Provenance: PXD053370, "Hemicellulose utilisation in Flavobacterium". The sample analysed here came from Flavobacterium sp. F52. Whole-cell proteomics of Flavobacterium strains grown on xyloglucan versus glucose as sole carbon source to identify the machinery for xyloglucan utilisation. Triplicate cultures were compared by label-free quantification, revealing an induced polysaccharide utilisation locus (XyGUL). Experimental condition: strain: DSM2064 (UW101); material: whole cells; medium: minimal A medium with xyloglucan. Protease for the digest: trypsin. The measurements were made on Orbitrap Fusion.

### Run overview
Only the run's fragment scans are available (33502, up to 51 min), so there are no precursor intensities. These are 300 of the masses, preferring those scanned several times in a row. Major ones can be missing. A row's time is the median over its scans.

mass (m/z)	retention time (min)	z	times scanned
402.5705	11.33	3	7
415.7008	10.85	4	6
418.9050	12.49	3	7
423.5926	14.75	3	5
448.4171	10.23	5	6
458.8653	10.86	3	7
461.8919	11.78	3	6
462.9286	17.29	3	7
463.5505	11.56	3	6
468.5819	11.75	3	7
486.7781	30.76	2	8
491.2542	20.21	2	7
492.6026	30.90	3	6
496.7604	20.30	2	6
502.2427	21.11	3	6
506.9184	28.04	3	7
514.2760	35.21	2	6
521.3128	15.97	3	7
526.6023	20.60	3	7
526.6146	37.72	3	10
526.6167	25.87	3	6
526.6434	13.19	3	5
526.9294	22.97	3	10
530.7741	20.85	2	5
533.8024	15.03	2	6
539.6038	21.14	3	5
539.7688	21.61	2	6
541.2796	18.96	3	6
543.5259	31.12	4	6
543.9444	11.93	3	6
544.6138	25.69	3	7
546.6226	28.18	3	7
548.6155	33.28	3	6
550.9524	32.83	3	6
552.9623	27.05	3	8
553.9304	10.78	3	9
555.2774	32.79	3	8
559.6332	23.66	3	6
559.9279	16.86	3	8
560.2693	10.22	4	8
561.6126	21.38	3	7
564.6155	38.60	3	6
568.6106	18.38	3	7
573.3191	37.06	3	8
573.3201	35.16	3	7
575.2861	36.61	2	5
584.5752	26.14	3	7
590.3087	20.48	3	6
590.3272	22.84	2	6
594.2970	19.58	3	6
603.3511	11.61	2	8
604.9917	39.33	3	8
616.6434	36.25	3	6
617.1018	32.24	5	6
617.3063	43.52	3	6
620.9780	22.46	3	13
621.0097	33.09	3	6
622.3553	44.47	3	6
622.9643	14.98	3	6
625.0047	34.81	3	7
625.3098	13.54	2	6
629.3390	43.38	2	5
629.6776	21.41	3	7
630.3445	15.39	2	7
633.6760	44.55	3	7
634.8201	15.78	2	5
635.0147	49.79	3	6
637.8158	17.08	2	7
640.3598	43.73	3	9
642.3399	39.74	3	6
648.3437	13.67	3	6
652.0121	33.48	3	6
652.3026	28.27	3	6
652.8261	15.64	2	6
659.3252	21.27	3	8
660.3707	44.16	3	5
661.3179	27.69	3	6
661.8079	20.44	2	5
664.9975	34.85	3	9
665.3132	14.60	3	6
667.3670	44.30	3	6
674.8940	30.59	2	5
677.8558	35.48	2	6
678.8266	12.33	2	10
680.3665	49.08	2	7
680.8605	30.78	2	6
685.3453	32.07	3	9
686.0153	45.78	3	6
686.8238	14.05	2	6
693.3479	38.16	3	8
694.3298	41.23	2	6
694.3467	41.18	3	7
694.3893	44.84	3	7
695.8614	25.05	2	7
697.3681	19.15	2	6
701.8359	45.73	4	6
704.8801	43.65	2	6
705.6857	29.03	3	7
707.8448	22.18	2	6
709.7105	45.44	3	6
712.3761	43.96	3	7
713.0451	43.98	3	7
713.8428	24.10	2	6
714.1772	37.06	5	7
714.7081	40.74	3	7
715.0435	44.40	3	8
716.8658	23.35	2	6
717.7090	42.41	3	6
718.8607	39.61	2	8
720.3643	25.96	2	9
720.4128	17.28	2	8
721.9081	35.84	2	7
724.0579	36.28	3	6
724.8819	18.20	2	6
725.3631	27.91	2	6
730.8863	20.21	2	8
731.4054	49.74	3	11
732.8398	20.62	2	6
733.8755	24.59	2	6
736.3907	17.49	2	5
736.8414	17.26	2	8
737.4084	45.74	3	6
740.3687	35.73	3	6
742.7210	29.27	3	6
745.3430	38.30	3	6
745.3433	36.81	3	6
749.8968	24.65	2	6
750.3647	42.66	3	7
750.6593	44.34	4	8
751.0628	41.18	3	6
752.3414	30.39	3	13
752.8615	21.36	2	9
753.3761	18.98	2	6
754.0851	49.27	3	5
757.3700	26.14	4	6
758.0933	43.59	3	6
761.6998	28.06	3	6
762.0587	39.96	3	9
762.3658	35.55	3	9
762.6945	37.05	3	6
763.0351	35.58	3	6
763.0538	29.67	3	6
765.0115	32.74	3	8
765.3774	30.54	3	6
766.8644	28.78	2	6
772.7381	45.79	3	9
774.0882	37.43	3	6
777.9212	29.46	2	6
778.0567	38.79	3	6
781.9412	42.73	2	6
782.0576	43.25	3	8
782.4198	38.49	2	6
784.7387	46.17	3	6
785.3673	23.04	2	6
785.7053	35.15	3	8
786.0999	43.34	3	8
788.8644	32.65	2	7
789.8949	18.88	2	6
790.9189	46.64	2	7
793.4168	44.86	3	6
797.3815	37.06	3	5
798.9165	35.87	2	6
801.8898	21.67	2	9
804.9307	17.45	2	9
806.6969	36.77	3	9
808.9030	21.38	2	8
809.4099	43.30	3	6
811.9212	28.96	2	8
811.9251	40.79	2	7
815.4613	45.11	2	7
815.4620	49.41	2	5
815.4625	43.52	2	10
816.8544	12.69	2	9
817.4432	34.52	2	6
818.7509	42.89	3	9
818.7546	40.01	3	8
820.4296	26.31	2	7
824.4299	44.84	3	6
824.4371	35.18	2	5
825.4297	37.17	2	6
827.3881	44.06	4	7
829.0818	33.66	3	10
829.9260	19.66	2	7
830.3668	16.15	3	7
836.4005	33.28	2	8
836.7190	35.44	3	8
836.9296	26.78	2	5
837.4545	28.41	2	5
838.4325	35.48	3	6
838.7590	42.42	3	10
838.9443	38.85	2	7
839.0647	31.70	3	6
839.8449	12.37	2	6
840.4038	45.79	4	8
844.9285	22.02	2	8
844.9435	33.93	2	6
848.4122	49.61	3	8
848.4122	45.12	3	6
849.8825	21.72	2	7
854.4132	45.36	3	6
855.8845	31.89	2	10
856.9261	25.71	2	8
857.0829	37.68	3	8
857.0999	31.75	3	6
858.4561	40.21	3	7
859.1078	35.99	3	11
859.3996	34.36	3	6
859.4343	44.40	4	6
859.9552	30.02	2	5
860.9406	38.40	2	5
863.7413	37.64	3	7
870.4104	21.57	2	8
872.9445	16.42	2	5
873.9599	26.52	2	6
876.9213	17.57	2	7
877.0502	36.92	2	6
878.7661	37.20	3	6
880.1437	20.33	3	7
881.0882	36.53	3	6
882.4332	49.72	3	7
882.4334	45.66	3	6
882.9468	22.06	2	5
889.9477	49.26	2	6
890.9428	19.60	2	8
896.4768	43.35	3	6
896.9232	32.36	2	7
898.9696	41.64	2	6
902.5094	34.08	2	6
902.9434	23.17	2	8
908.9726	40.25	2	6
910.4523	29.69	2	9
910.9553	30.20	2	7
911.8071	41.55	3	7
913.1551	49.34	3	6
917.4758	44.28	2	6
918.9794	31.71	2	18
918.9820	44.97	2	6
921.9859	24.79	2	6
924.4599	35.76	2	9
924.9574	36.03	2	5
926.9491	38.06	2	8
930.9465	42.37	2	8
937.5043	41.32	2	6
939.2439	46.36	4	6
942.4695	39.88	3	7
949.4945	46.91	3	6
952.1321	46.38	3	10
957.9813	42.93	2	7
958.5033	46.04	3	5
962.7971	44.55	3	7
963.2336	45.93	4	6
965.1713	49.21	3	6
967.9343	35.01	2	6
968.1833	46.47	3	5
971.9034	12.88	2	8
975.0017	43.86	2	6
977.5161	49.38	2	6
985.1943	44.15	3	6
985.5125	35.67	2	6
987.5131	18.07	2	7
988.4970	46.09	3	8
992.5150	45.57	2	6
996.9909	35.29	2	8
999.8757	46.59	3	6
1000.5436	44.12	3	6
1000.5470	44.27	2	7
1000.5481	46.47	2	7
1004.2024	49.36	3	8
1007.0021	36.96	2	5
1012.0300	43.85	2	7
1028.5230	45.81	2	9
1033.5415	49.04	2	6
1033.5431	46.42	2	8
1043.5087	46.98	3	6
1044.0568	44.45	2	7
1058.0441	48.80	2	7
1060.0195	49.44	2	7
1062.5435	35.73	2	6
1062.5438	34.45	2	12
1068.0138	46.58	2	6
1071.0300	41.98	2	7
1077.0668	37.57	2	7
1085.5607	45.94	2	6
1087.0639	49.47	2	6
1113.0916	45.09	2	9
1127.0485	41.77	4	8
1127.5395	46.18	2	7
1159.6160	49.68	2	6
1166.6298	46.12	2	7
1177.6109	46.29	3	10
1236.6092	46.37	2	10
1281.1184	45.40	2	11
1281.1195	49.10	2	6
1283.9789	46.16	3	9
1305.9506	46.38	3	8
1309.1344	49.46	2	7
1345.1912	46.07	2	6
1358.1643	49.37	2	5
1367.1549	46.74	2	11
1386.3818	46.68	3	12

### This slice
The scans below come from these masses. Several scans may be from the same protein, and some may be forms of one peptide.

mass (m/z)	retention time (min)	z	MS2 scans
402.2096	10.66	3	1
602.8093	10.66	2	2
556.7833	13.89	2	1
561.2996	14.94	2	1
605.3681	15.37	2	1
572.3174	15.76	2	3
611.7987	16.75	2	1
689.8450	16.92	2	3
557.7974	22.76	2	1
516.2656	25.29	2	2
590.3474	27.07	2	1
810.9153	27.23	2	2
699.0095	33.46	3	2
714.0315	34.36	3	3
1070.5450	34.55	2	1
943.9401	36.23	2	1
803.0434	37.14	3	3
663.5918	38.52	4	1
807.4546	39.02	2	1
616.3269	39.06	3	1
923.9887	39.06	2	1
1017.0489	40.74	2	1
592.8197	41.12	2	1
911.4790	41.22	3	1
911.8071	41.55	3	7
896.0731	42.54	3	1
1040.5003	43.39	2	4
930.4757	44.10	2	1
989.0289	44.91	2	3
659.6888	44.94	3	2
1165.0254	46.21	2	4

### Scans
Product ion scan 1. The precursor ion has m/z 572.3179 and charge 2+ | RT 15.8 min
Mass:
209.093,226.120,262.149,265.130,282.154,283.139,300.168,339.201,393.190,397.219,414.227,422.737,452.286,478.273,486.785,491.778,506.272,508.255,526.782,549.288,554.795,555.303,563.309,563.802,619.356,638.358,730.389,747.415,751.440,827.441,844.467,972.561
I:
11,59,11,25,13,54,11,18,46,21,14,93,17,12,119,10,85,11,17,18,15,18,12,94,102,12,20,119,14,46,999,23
Peptide call: GNKPQIIMSR (0.99)
Assigned peaks: y2 (262.149), b3-H2O (282.154), b3-NH3 (283.139), b3 (300.168), internal PQI (339.201), y3 (393.190), b4 (397.219), y7-NH3++ (414.227), y7++ (422.737), internal PQII (452.286), y8-NH3++ (478.273), y8++ (486.785), y4 (506.272), parent-H2O++ (563.309), parent-NH3++ (563.802), y5 (619.356), b6 (638.358), y6-NH3 (730.389), y6 (747.415), b7 (751.440), y7-NH3 (827.441), y7 (844.467), y8 (972.561)

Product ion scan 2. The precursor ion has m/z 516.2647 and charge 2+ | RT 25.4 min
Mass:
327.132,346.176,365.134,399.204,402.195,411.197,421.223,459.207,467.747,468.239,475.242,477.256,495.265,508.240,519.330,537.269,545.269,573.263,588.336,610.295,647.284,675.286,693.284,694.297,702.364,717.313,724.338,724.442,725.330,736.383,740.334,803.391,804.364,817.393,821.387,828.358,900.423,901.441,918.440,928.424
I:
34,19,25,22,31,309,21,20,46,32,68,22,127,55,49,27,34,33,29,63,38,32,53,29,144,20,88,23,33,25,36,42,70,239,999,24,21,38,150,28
Peptide call: LTDNINWR (0.99)
Assigned peaks: y3 (475.242), y4 (588.336), y5 (702.364), y6 (817.393), y7-H2O (900.423), y7 (918.440)

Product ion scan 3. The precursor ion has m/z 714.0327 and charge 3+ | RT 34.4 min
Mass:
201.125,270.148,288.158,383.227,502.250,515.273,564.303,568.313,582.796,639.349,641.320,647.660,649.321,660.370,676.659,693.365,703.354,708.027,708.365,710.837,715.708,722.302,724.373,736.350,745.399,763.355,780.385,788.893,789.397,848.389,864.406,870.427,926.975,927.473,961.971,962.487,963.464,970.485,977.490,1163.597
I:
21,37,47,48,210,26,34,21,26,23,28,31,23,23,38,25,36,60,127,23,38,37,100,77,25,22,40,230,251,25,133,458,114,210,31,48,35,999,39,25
Peptide call: TVSLYENDKLIQSFPEEK (0.99)
Assigned peaks: b2 (201.125), b3-H2O (270.148), b3 (288.158), b4-H2O (383.227), y4 (502.250), b5 (564.303), y5 (649.321), parent-H2O+++ (708.027), parent-NH3+++ (708.365), y12++ (724.373), y6 (736.350), y13-NH3++ (780.385), y13++ (788.893), y13++ 13C (789.397), y7 (864.406), y14++ (870.427), y15++ (926.975), y15++ 13C (927.473), y16-NH3++ (961.971), y16++ (970.485), y8 (977.490), b10 (1163.597)

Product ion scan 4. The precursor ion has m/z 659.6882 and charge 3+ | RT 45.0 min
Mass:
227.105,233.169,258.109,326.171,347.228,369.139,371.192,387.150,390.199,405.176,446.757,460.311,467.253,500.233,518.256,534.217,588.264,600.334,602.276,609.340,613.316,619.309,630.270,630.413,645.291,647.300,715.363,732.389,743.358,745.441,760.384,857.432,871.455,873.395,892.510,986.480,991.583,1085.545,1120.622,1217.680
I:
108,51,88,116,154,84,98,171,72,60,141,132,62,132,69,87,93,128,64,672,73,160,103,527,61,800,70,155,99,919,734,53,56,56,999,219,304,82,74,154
Peptide call: LFEQEIPEVFDGLITVK (0.65); alternatively LFEQEIPEVFDGLISIK (0.25)
Assigned peaks, assuming the first: internal EQ (258.109), internal PEV (326.171), y3 (347.228), internal EQE-H2O (369.139), internal QEI (371.192), internal EQE (387.150), b3 (390.199), internal FEQ (405.176), y8++ (446.757), y4 (460.311), internal EQEI (500.233), b4 (518.256), internal FEQE (534.217), internal PEVFD (588.264), y11-H2O++ (600.334), y11++ (609.340), a5 (619.309), b5-NH3 (630.270), y6 (630.413), b5 (647.300), a6 (732.389), b6-NH3 (743.358), y7 (745.441), b6 (760.384), b7 (857.432), y8 (892.510), b8 (986.480), y9 (991.583), b9 (1085.545), y10 (1120.622), y11 (1217.680)

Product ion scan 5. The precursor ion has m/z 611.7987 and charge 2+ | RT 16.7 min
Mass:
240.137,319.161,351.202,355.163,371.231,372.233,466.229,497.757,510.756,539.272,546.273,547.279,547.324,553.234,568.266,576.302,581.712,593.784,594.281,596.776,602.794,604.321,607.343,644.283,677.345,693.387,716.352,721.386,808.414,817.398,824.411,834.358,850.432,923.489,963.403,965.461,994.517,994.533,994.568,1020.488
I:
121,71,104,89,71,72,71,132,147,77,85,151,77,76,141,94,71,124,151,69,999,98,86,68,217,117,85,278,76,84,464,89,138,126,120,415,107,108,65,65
Peptide call: EKDENFAEIK (0.99)
Assigned peaks: b2-H2O (240.137), b3-H2O (355.163), y3-H2O (371.231), y9++ (547.279), parent-H2O++ (602.794), y5 (607.343), y6 (721.386), b7 (834.358), y7 (850.432), b8 (963.403), y8 (965.461)

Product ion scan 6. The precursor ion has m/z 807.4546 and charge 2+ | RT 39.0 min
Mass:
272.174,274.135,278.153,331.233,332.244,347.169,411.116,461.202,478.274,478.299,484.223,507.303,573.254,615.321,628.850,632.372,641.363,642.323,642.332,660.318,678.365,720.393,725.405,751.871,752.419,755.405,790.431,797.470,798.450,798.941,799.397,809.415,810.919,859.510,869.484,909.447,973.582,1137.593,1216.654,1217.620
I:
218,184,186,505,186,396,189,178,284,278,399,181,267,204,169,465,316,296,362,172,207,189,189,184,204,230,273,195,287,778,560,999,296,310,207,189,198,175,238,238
Peptide call: KVGLYANLNYFALK (0.90)
Assigned peaks: y3 (331.233), b9-H2O++ (478.274), y4 (478.299), b6 (632.372), y5 (641.363), b11++ (642.332), b13-H2O++ (725.405), y6 (755.405), parent-H2O++ (798.450), parent-NH3++ (798.941), b8 (859.510)

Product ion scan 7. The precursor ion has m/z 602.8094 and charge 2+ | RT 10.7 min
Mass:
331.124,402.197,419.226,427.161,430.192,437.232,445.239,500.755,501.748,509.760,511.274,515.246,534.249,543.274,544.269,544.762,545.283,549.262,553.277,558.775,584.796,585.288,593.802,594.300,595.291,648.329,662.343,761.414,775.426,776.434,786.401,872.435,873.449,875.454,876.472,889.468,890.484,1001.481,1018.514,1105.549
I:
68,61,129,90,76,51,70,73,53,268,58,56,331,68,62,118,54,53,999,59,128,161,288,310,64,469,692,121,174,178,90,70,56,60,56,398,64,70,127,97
Peptide call: VSENLKDNTGK (0.99)
Assigned peaks: internal SEN (331.124), y4-NH3 (402.197), y4 (419.226), b4 (430.192), y8++ (445.239), y9-H2O++ (500.755), y9++ (509.760), y5 (534.249), b5 (543.274), y10-H2O++ (544.269), y10-NH3++ (544.762), y10++ (553.277), parent-H2O++ (593.802), parent-NH3++ (594.300), y6 (662.343), y7 (775.426), b7 (786.401), y8-NH3 (872.435), y8 (889.468), b9 (1001.481), y9 (1018.514), y10 (1105.549)

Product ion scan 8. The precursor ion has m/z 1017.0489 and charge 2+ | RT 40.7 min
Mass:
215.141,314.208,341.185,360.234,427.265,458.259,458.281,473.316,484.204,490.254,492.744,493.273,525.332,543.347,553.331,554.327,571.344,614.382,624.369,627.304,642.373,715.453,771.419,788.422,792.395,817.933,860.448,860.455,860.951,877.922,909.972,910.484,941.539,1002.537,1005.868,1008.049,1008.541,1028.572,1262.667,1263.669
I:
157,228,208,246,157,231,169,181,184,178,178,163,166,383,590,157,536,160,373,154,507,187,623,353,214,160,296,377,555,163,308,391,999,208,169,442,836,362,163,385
Peptide call: TIVSGIAESFSPEEIIGKR (0.99)
Assigned peaks: b2 (215.141), b3 (314.208), y3 (360.234), b5 (458.259), y4 (473.316), a6 (543.347), b6-H2O (553.331), b6 (571.344), a7 (614.382), b7-H2O (624.369), b7 (642.373), y6 (715.453), b8 (771.419), y14++ (788.422), y16++ (860.448), y16++ 13C (860.951), y17++ (909.972), y8 (941.539), parent-H2O++ (1008.049), parent-NH3++ (1008.541), y9 (1028.572), y11 (1262.667)

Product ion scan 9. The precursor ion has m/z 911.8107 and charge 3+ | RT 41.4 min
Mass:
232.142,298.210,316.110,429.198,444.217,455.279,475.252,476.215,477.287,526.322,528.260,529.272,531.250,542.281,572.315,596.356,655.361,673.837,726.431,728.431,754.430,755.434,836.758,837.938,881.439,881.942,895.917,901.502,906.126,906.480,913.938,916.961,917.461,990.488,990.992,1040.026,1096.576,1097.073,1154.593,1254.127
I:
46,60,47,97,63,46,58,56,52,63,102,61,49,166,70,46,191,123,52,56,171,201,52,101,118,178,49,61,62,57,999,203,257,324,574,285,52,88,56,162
Peptide call: LIAEDLVFASTNLPTEAYNVKPN(deam)GR (0.95)
Assigned peaks: y2 (232.142), b3 (298.210), internal IAED (429.198), y4 (444.217), internal DLVF (475.252), b5 (542.281), y5 (572.315), b6 (655.361), y12++ (673.837), b7 (754.430), y15++ (837.938), y16++ (881.439), y16++ 13C (881.942), b8 (901.502), parent-NH3+++ (906.126), y17++ (916.961), y17++ 13C (917.461), y18++ (990.488), y18++ 13C (990.992), y19++ (1040.026), y20++ (1096.576), y20++ 13C (1097.073), y23++ (1254.127)

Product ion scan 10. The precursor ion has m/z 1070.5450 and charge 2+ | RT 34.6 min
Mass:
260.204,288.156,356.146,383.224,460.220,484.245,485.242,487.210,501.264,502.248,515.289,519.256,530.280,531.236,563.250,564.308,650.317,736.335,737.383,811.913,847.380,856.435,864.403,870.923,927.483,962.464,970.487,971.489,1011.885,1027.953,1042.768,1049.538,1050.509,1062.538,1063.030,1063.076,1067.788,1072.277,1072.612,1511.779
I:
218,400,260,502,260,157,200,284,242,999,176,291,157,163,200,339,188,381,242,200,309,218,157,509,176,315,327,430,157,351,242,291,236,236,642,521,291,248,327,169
Same neutral mass as scan 3, in a different charge state and at about the same time. Recurring here: that scan's b3, b5, y4, y7 and y16++.
Peptide call: TVSLYENDKLIQSFPEEK (0.90)
Assigned peaks: b3 (288.156), internal PEE (356.146), b4-H2O (383.224), internal QSFP (460.220), y4-H2O (484.245), y4 (502.248), b5 (564.308), b13-H2O++ (737.383), y7-NH3 (847.380), y7 (864.403), y16++ (970.487), b9 (1050.509)

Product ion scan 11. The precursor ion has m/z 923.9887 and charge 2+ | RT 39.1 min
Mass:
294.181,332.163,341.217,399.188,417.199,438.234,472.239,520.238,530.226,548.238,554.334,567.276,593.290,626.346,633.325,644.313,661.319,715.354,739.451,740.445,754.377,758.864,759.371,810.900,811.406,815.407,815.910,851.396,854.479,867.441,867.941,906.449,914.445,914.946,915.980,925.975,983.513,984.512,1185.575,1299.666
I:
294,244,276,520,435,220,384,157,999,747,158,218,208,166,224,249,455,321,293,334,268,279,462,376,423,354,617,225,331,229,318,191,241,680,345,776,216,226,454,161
Peptide call: ILNLGDLKEHFEGFSK (0.90)
Assigned peaks: b3 (341.217), y4 (438.234), y5 (567.276), b6 (626.346), y14++ (810.900), y14++ 13C (811.406), y7 (851.396), y15++ (867.441), y15++ 13C (867.941)

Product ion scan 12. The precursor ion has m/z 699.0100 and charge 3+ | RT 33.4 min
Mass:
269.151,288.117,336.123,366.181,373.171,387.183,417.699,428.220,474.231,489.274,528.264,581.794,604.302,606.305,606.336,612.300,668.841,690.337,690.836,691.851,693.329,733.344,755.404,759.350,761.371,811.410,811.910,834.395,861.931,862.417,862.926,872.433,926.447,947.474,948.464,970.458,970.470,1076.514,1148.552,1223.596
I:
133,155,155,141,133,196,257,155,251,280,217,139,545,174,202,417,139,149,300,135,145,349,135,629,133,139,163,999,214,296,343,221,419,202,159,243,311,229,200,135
Peptide call: DKETGEVLFEITEDGEKR (0.99)
Assigned peaks: internal ETG (288.117), b3 (373.171), internal TGEV (387.183), y7++ (417.699), y4 (489.274), y5 (604.302), y10++ (612.300), y11++ (668.841), parent-NH3+++ (693.329), y6 (733.344), b7 (759.350), y14++ (811.410), y14++ 13C (811.910), y7 (834.395), y15++ (861.931), b8 (872.433), y16++ (926.447), y8 (947.474), y9 (1076.514), b10 (1148.552), y10 (1223.596)

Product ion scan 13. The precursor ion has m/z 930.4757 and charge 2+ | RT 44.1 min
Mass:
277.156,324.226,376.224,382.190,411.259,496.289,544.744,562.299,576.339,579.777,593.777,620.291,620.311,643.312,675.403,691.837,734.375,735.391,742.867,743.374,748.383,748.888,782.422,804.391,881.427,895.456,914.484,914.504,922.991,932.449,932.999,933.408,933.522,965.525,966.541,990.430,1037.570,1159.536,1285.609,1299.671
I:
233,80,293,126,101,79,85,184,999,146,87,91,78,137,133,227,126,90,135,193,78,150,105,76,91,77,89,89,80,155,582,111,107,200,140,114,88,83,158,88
Peptide call: LYVWFDAPIGYISSTK (0.90)
Assigned peaks: b2 (277.156), b3 (376.224), b4 (562.299), y13-NH3++ (734.375), y13++ (742.867), y13++ 13C (743.374), y9 (965.525)

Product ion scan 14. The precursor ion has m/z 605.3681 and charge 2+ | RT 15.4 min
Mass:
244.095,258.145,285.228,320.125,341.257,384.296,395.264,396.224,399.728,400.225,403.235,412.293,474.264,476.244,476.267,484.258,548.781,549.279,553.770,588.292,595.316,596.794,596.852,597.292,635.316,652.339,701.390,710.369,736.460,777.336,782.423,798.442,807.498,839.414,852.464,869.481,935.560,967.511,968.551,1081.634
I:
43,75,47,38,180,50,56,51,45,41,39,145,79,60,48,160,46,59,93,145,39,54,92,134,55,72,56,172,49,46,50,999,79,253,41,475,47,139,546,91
Peptide call: KIVAPLNAQQK (0.99)
Assigned peaks: y2-NH3 (258.145), b3 (341.257), a4 (384.296), b4-NH3 (395.264), internal APLN (396.224), y7++ (399.728), y3 (403.235), b4 (412.293), y4 (474.264), y9-NH3++ (476.267), parent-NH3++ (596.852), internal PLNAQQ (652.339), y6 (701.390), b7 (736.460), y7 (798.442), b8 (807.498), y8-NH3 (852.464), y8 (869.481), b9 (935.560), y9 (968.551), y10 (1081.634)
Probable second peptide in the scan: NEKEFESSLK/2 at m/z 605.80, with y6 (710.369), b6 (777.336), y7 (839.414), y8 (967.511)

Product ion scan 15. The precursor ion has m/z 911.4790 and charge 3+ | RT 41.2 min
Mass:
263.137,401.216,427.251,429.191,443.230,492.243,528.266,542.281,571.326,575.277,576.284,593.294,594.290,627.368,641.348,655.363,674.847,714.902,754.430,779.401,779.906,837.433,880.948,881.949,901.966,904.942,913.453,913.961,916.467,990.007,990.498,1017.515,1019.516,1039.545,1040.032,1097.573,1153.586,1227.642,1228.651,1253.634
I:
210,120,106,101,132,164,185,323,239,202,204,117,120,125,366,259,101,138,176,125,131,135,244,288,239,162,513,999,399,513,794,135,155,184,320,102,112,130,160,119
Compared with scan 9, the neutral mass is about 1.00 Da lighter. The peaks in common include that scan's b5, b6 and b7. Shifted by that mass, divided by the ion's charge: scan 9's y4 to 443.230, y5 to 571.326, y15++ to 837.433, y16++ to 880.948, y17++ to 916.467.
Peptide call: LIAEDLVFASTNLPTEAYNVKPNGR (0.90)
Assigned peaks: b4 (427.251), y4 (443.230), b5 (542.281), y5 (571.326), a6 (627.368), b6 (655.363), b7 (754.430), y15++ (837.433), y16++ (880.948), y17++ (916.467), y18++ (990.007), y19++ (1039.545), y21++ (1153.586), y23++ (1253.634)

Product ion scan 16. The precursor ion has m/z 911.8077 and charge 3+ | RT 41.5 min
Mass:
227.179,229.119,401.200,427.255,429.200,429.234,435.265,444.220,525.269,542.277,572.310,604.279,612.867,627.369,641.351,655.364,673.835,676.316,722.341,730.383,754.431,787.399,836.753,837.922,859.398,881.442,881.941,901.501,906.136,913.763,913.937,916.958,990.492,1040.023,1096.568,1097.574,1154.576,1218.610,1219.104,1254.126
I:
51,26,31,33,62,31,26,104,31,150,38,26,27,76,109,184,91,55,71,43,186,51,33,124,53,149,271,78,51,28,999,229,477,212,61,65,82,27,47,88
The same precursor as scan 9 and at about the same time. Shared peaks include that scan's y12++, y15++, y16++, y17++, y18++, y19++, y20++ and y23++.
Peptide call: LIAEDLVFASTNLPTEAYNVKPN(deam)GR (0.90)
Assigned peaks: b2 (227.179), internal DL (229.119), b4 (427.255), internal IAED (429.200), y4 (444.220), b5 (542.277), y5 (572.310), a6 (627.369), b6 (655.364), y12++ (673.835), y13++ (730.383), b7 (754.431), y14++ (787.399), y15++ (837.922), y16++ (881.442), y16++ 13C (881.941), b8 (901.501), parent-NH3+++ (906.136), y17++ (916.958), y18++ (990.492), y19++ (1040.023), y20++ (1096.568), y22++ (1218.610), y22++ 13C (1219.104), y23++ (1254.126)

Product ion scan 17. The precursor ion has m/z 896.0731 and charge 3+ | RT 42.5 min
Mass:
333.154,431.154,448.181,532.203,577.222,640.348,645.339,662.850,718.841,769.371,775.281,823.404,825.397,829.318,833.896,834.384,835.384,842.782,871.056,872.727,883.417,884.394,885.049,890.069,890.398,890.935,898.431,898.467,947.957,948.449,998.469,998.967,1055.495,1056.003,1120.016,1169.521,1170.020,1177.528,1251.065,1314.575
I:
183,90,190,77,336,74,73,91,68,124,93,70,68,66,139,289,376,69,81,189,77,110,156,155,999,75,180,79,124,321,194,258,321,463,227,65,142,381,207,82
Peptide call: ANFDENTDLETSFEHLYWQAAGK (0.90)
Assigned peaks: b3 (333.154), b4-NH3 (431.154), b4 (448.181), b5 (577.222), y12++ (718.841), y13++ (769.371), b7-NH3 (775.281), y7 (823.404), y14++ (833.896), parent-H2O+++ (890.069), parent-NH3+++ (890.398), y16++ (947.957), y17++ (998.469), y17++ 13C (998.967), y18++ (1055.495), y18++ 13C (1056.003), y19++ (1120.016), y20++ (1177.528), y21++ (1251.065)

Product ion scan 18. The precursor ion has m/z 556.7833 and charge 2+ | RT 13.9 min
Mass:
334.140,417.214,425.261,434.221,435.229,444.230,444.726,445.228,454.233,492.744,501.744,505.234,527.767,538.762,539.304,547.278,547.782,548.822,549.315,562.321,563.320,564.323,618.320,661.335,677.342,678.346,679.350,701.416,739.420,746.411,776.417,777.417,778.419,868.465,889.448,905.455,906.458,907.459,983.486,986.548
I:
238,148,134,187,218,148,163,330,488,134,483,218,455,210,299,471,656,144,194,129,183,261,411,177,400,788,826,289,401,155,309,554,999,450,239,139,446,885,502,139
Peptide call: no confident match
A peptide near this m/z would explain some peaks: GFEVDKETGK/2 at m/z 555.28, with b3 (334.140), y4 (434.221), y5 (562.321), y6 (677.342), y7 (776.417), y8 (905.455)

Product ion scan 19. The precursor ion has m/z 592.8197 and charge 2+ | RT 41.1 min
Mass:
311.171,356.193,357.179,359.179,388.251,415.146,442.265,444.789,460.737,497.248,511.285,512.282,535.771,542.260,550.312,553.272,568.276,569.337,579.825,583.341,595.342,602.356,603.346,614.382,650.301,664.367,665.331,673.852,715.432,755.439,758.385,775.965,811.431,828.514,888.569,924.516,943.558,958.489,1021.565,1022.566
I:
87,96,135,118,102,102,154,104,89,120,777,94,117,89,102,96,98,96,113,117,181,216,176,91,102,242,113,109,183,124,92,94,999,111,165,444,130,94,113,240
Peptide call: YPLFFEQLK (0.99)
Assigned peaks: b3-H2O (356.193), y3 (388.251), y8++ (511.285), y5 (664.367), y6 (811.431), y7 (924.516), y8 (1021.565)

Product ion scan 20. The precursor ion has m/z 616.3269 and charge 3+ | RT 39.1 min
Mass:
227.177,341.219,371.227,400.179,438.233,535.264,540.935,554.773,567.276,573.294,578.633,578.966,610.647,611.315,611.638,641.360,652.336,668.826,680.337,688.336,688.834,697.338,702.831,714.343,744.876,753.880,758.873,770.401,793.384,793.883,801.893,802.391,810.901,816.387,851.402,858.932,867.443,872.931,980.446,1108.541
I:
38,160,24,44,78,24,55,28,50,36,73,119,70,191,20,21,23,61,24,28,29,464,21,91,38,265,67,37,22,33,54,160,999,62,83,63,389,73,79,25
The same neutral mass as scan 11, in a different charge state and at about the same time. The peaks in common include scan 11's b3, y4, y5, y7, y14++ and y15++.
Peptide call: ILNLGDLKEHFEGFSK (0.99)
Assigned peaks: b2 (227.177), b3 (341.219), internal LKE (371.227), internal NLGD (400.179), y4 (438.233), y14+++ (540.935), y9++ (554.773), y5 (567.276), y15+++ (578.633), y15+++ 13C (578.966), parent-NH3+++ (610.647), y10++ (611.315), y11++ (668.826), y12-H2O++ (688.336), y12-H2O++ 13C (688.834), y12++ (697.338), y6 (714.343), y13-H2O++ (744.876), y13++ (753.880), y14-H2O++ (801.893), y14-NH3++ (802.391), y14++ (810.901), y7 (851.402), y15-NH3++ (858.932), y15++ (867.443), y8 (980.446), y9 (1108.541)

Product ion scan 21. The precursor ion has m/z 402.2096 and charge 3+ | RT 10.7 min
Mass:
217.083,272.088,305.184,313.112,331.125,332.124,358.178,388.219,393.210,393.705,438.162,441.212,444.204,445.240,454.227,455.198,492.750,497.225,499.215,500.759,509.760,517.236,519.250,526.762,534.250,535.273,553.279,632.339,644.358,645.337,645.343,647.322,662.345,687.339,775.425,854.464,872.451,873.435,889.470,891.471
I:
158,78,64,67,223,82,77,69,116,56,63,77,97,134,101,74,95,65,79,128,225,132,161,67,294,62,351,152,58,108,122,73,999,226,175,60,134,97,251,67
Same neutral mass as scan 7, at another charge and at about the same time. Recurring here: scan 7's y5, y6, y7, y8, y8++, y9++ and y10++.
Peptide call: VSENLKDNTGK (0.99)
Assigned peaks: internal SE (217.083), y3 (305.184), internal SEN-H2O (313.112), internal SEN (331.125), y7++ (388.219), b7++ (393.705), internal SENL (444.204), y8++ (445.240), y9-H2O++ (500.759), y9++ (509.760), y5 (534.250), y10++ (553.279), y6 (662.345), y7 (775.425), y8-NH3 (872.451), y8 (889.470)

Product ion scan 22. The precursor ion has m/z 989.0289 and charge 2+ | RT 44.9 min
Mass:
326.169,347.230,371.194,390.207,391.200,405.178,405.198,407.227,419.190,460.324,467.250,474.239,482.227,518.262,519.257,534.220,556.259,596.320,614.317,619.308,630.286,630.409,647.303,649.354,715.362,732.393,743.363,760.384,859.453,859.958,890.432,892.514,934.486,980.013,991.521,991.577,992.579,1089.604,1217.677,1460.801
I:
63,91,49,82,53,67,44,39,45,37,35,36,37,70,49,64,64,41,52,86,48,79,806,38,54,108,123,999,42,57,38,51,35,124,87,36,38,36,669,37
Peptide call: LFEQEIPEVFDGLITVK (0.65); alternatively LFEQEIPEVFDGLISIK (0.25)
Assigned peaks, assuming the first: internal PEV (326.169), y3 (347.230), internal QEI (371.194), b3 (390.207), internal FEQ (405.178), internal VFDG (419.190), b4 (518.262), internal FEQE (534.220), a5 (619.308), b5-NH3 (630.286), y6 (630.409), b5 (647.303), a6 (732.393), b6-NH3 (743.363), b6 (760.384), y8 (892.514), parent-H2O++ (980.013), y9 (991.577), y9 13C (992.579), y11 (1217.677)

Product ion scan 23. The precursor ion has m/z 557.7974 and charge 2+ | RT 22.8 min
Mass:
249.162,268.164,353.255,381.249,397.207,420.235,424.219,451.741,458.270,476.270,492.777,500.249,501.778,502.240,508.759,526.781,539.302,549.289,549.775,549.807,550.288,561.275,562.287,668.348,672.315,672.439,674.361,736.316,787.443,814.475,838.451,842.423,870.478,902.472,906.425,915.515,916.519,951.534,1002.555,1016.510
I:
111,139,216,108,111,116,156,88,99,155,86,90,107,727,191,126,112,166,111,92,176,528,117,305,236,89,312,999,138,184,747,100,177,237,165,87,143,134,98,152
Peptide call: YLGLENHIR (0.90)
Assigned peaks: a2 (249.162), y8++ (476.270), y4 (539.302), parent-NH3++ (549.289), y5 (668.348), y7 (838.451), y8 (951.534)
Probable second peptide in the scan: LPGIPM(ox)DETK/2 at m/z 558.78, with b3 (268.164), b4 (381.249), y6 (736.316), y8 (906.425)

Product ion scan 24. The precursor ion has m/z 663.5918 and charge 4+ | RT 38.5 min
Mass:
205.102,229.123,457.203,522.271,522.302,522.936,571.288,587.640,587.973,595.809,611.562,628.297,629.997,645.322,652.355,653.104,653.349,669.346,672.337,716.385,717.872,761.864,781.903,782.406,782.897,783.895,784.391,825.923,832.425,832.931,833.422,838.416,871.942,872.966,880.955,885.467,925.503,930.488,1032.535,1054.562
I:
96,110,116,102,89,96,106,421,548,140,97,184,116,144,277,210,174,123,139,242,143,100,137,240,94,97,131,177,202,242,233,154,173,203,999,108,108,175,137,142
Peptide call: TANSTIGFVPTMGALHQGHLALMQR (0.90)
Assigned peaks: b5-H2O (457.203), internal PTMGAL (571.288), y16+++ (587.640), y16+++ 13C (587.973), y10++ (595.809), b7-NH3 (628.297), b7 (645.322), y11++ (652.355), y13++ (716.385), y14++ (781.903), y14++ 13C (782.406), y15++ (832.425), y15++ 13C (832.931), y16-H2O++ (871.942), y16++ (880.955), y8 (925.503), y17++ (930.488), y19++ (1032.535)

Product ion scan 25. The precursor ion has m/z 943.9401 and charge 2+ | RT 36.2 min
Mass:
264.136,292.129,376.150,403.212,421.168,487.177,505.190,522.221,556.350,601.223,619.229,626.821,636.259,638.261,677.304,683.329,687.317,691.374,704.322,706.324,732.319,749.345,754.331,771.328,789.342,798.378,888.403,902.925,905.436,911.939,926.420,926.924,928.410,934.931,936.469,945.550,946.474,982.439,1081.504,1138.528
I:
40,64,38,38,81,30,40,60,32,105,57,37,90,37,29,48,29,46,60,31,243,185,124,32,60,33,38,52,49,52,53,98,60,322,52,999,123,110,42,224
Peptide call: QYETNIGVDLGM(ox)FNNR (0.99)
Assigned peaks: a2 (264.136), b2 (292.129), y3 (403.212), b3 (421.168), b4-NH3 (505.190), b4 (522.221), b5-NH3 (619.229), b5 (636.259), y12++ (683.329), b6-NH3 (732.319), b6 (749.345), y6 (754.331), b7-NH3 (789.342), y14++ (798.378), b8-NH3 (888.403), b8 (905.436), parent-CH4SO++ (911.939), parent-H2O++ (934.931), y8 (982.439), y9 (1081.504), y10 (1138.528)

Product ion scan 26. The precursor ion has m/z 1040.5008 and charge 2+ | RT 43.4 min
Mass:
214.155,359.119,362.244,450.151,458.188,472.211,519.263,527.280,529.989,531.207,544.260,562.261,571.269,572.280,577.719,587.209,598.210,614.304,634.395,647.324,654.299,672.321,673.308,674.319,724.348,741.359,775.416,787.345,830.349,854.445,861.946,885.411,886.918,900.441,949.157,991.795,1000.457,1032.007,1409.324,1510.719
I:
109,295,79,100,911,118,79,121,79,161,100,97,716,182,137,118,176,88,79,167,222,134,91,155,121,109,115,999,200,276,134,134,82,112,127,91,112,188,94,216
Peptide call: NEDVITDPDINLQSFFGR (0.90)
Assigned peaks: b3 (359.119), b4 (458.188), b5 (571.269), y11++ (647.324), b6-H2O (654.299), b6 (672.321), y6-NH3 (724.348), y6 (741.359), b7 (787.345), y7 (854.445), parent-NH3++ (1032.007)

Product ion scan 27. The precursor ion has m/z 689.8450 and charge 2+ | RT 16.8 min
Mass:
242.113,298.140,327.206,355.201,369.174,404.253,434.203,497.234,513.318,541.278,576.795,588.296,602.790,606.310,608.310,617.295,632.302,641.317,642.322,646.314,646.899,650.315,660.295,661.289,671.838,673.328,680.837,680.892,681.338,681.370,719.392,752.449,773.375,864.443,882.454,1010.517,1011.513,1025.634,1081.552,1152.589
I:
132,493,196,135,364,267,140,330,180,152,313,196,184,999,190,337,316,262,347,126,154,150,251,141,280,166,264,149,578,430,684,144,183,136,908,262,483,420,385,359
Peptide call: PEAAQYISDKEK (0.99)
Assigned peaks: b3 (298.140), b4 (369.174), y3 (404.253), internal AAQY (434.203), b5 (497.234), y9++ (541.278), y10++ (576.795), y5-H2O (588.296), y5 (606.310), a6 (632.302), y11++ (641.317), b6 (660.295), parent-H2O++ (680.837), parent-NH3++ (681.338), y6 (719.392), b7 (773.375), y7-H2O (864.443), y7 (882.454), y8 (1010.517), y9 (1081.552), y10 (1152.589)

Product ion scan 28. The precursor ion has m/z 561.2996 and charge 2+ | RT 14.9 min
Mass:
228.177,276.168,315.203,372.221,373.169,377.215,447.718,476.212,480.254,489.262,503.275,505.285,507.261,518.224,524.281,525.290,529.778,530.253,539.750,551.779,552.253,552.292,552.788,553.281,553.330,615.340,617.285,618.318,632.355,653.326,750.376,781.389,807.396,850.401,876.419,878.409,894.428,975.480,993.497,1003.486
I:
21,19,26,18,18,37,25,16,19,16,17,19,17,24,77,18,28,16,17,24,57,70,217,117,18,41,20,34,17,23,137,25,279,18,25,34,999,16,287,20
Peptide call: KVSGPEFTTR (0.99)
Assigned peaks: y2 (276.168), b3 (315.203), b4 (372.221), y3 (377.215), y8++ (447.718), y4 (524.281), parent-H2O++ (552.292), parent-NH3++ (552.788), y5 (653.326), y6 (750.376), y7 (807.396), y8-H2O (876.419), y8 (894.428), y9-H2O (975.480), y9 (993.497)

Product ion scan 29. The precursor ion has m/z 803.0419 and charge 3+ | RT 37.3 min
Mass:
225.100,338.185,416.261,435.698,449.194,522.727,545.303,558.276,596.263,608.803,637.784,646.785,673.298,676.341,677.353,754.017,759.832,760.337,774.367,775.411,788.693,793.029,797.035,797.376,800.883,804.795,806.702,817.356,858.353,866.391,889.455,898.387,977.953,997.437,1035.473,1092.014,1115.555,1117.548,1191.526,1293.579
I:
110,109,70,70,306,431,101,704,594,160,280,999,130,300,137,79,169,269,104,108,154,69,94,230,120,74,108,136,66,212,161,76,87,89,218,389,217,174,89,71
Peptide call: SHIDGSYHFFTPENVMEIQR (0.99)
Assigned peaks: b2 (225.100), b3 (338.185), y3 (416.261), b8++ (449.194), b9++ (522.727), y4 (545.303), y9++ (558.276), b10++ (596.263), y10++ (608.803), b11-H2O++ (637.784), b11++ (646.785), y5 (676.341), b13++ (759.832), b7 (760.337), y6 (775.411), parent-H2O+++ (797.035), parent-NH3+++ (797.376), b15++ (866.391), y7 (889.455), y16++ (977.953), y17++ (1035.473), y18++ (1092.014), y9 (1115.555), b10 (1191.526)

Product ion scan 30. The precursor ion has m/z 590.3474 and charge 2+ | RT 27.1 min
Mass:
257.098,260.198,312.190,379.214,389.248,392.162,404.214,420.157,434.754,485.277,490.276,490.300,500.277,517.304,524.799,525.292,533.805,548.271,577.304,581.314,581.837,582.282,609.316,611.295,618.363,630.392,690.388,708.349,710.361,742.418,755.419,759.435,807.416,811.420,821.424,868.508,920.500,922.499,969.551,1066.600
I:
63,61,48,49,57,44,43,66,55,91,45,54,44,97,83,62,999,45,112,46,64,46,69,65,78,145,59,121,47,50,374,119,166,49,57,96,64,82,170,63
Peptide call: IPTIHQMVLK (0.99)
Assigned peaks: y2 (260.198), b3 (312.190), y7++ (434.754), y8++ (485.277), y4 (490.300), y9-H2O++ (524.799), y9-NH3++ (525.292), y9++ (533.805), internal PTIHQ (577.304), parent-NH3++ (581.837), y5 (618.363), b6 (690.388), internal PTIHQM (708.349), y6 (755.419), b7 (821.424), y7 (868.508), b8 (920.500), y8 (969.551), y9 (1066.600)

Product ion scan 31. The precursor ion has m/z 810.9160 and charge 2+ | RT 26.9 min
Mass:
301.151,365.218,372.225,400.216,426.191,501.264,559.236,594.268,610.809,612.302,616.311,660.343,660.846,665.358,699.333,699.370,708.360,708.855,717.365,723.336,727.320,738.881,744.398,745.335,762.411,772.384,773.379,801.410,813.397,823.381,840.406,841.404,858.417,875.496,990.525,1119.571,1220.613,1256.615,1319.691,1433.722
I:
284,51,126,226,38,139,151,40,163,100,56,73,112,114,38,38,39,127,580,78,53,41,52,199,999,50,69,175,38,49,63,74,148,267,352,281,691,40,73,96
Peptide call: SVNVTEDLPGKDFAK via the M+1 peak (0.90)
Assigned peaks: b3 (301.151), y3 (365.218), a4 (372.225), b4 (400.216), b5 (501.264), y11++ (610.809), b6-H2O (612.302), internal PGKDFA (616.311), y12++ (660.343), y12++ 13C (660.846), y6 (665.358), y13-H2O++ (708.360), y13-NH3++ (708.855), y13++ (717.365), b7-H2O (727.320), y7-H2O (744.398), b7 (745.335), y7 (762.411), parent-H2O++ (801.410), b8-H2O (840.406), b8-H2O 13C (841.404), b8 (858.417), y8 (875.496), y9 (990.525), y10 (1119.571), y11 (1220.613), y12 (1319.691), y13 (1433.722)

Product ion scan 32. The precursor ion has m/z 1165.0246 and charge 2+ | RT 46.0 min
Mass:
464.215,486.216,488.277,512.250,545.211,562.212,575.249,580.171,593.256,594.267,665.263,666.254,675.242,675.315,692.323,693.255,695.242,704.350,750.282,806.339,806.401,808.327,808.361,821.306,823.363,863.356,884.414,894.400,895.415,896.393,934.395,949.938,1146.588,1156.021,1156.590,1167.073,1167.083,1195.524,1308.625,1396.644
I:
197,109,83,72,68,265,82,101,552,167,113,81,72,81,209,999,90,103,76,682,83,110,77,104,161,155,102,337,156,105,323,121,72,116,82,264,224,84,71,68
Peptide call: SDIDMMIGASLDSVAMVEGEMK (0.99)
Assigned peaks: y4 (464.215), b5 (562.212), y5-H2O (575.249), y5 (593.256), a6 (665.263), b6-H2O (675.242), y6 (692.323), b6 (693.255), b7 (806.339), y7 (823.363), b8 (863.356), y17++ (884.414), y8 (894.400), b9 (934.395), y18++ (949.938), parent-H2O++ (1156.021), y11 (1195.524)

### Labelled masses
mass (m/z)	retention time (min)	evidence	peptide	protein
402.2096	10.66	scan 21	VSENLKDNTGK	hemB
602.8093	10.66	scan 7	VSENLKDNTGK	hemB
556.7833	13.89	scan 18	no label	-
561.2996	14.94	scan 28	KVSGPEFTTR	-
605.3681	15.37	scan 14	KIVAPLNAQQK	-
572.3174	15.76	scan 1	GNKPQIIMSR	nusA
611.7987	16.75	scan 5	EKDENFAEIK	-
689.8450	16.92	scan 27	PEAAQYISDKEK	-
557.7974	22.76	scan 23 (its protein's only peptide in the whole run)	YLGLENHIR	Periplasmic ligand-binding sensor protein (A0A444VW48) (rests on one peptide)
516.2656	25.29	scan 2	LTDNINWR	-
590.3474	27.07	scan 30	IPTIHQMVLK	-
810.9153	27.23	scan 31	SVNVTEDLPGKDFAK via the M+1 peak	-
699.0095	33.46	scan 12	DKETGEVLFEITEDGEKR	-
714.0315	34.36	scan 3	TVSLYENDKLIQSFPEEK	-
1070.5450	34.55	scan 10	TVSLYENDKLIQSFPEEK	-
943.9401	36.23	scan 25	QYETNIGVDLGM(ox)FNNR	-
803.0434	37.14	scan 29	SHIDGSYHFFTPENVMEIQR	tgt
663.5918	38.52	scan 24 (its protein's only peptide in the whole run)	TANSTIGFVPTMGALHQGHLALMQR	panC (rests on one peptide)
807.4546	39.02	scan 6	KVGLYANLNYFALK	-
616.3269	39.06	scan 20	ILNLGDLKEHFEGFSK	a variant or close relative of metG
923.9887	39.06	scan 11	ILNLGDLKEHFEGFSK	a variant or close relative of metG
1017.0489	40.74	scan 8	TIVSGIAESFSPEEIIGKR	metG
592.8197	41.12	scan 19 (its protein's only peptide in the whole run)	YPLFFEQLK	Peptidoglycan-binding protein, LysM (A0A444VSL2) (rests on one peptide)
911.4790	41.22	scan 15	LIAEDLVFASTNLPTEAYNVKPNGR	-
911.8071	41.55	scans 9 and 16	LIAEDLVFASTNLPTEAYNVKPN(deam)GR	-
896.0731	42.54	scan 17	ANFDENTDLETSFEHLYWQAAGK	Tryptophan 2 3-dioxygenase (Vermilion)-like protein (A0A444W0I1)
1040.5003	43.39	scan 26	NEDVITDPDINLQSFFGR	-
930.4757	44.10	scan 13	LYVWFDAPIGYISSTK	metG
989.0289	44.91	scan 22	LFEQEIPEVFDGLITVK (uncertain)	nusA, if the peptide is right
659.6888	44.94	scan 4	LFEQEIPEVFDGLITVK (uncertain)	nusA, if the peptide is right
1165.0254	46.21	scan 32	SDIDMMIGASLDSVAMVEGEMK	-

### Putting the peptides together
- Scans 8, 11, 13 and 20: 3 peptides of Methionine--tRNA ligase (metG, A0AAC9CZI2, Flavobacterium anhuiense) or of its close relatives.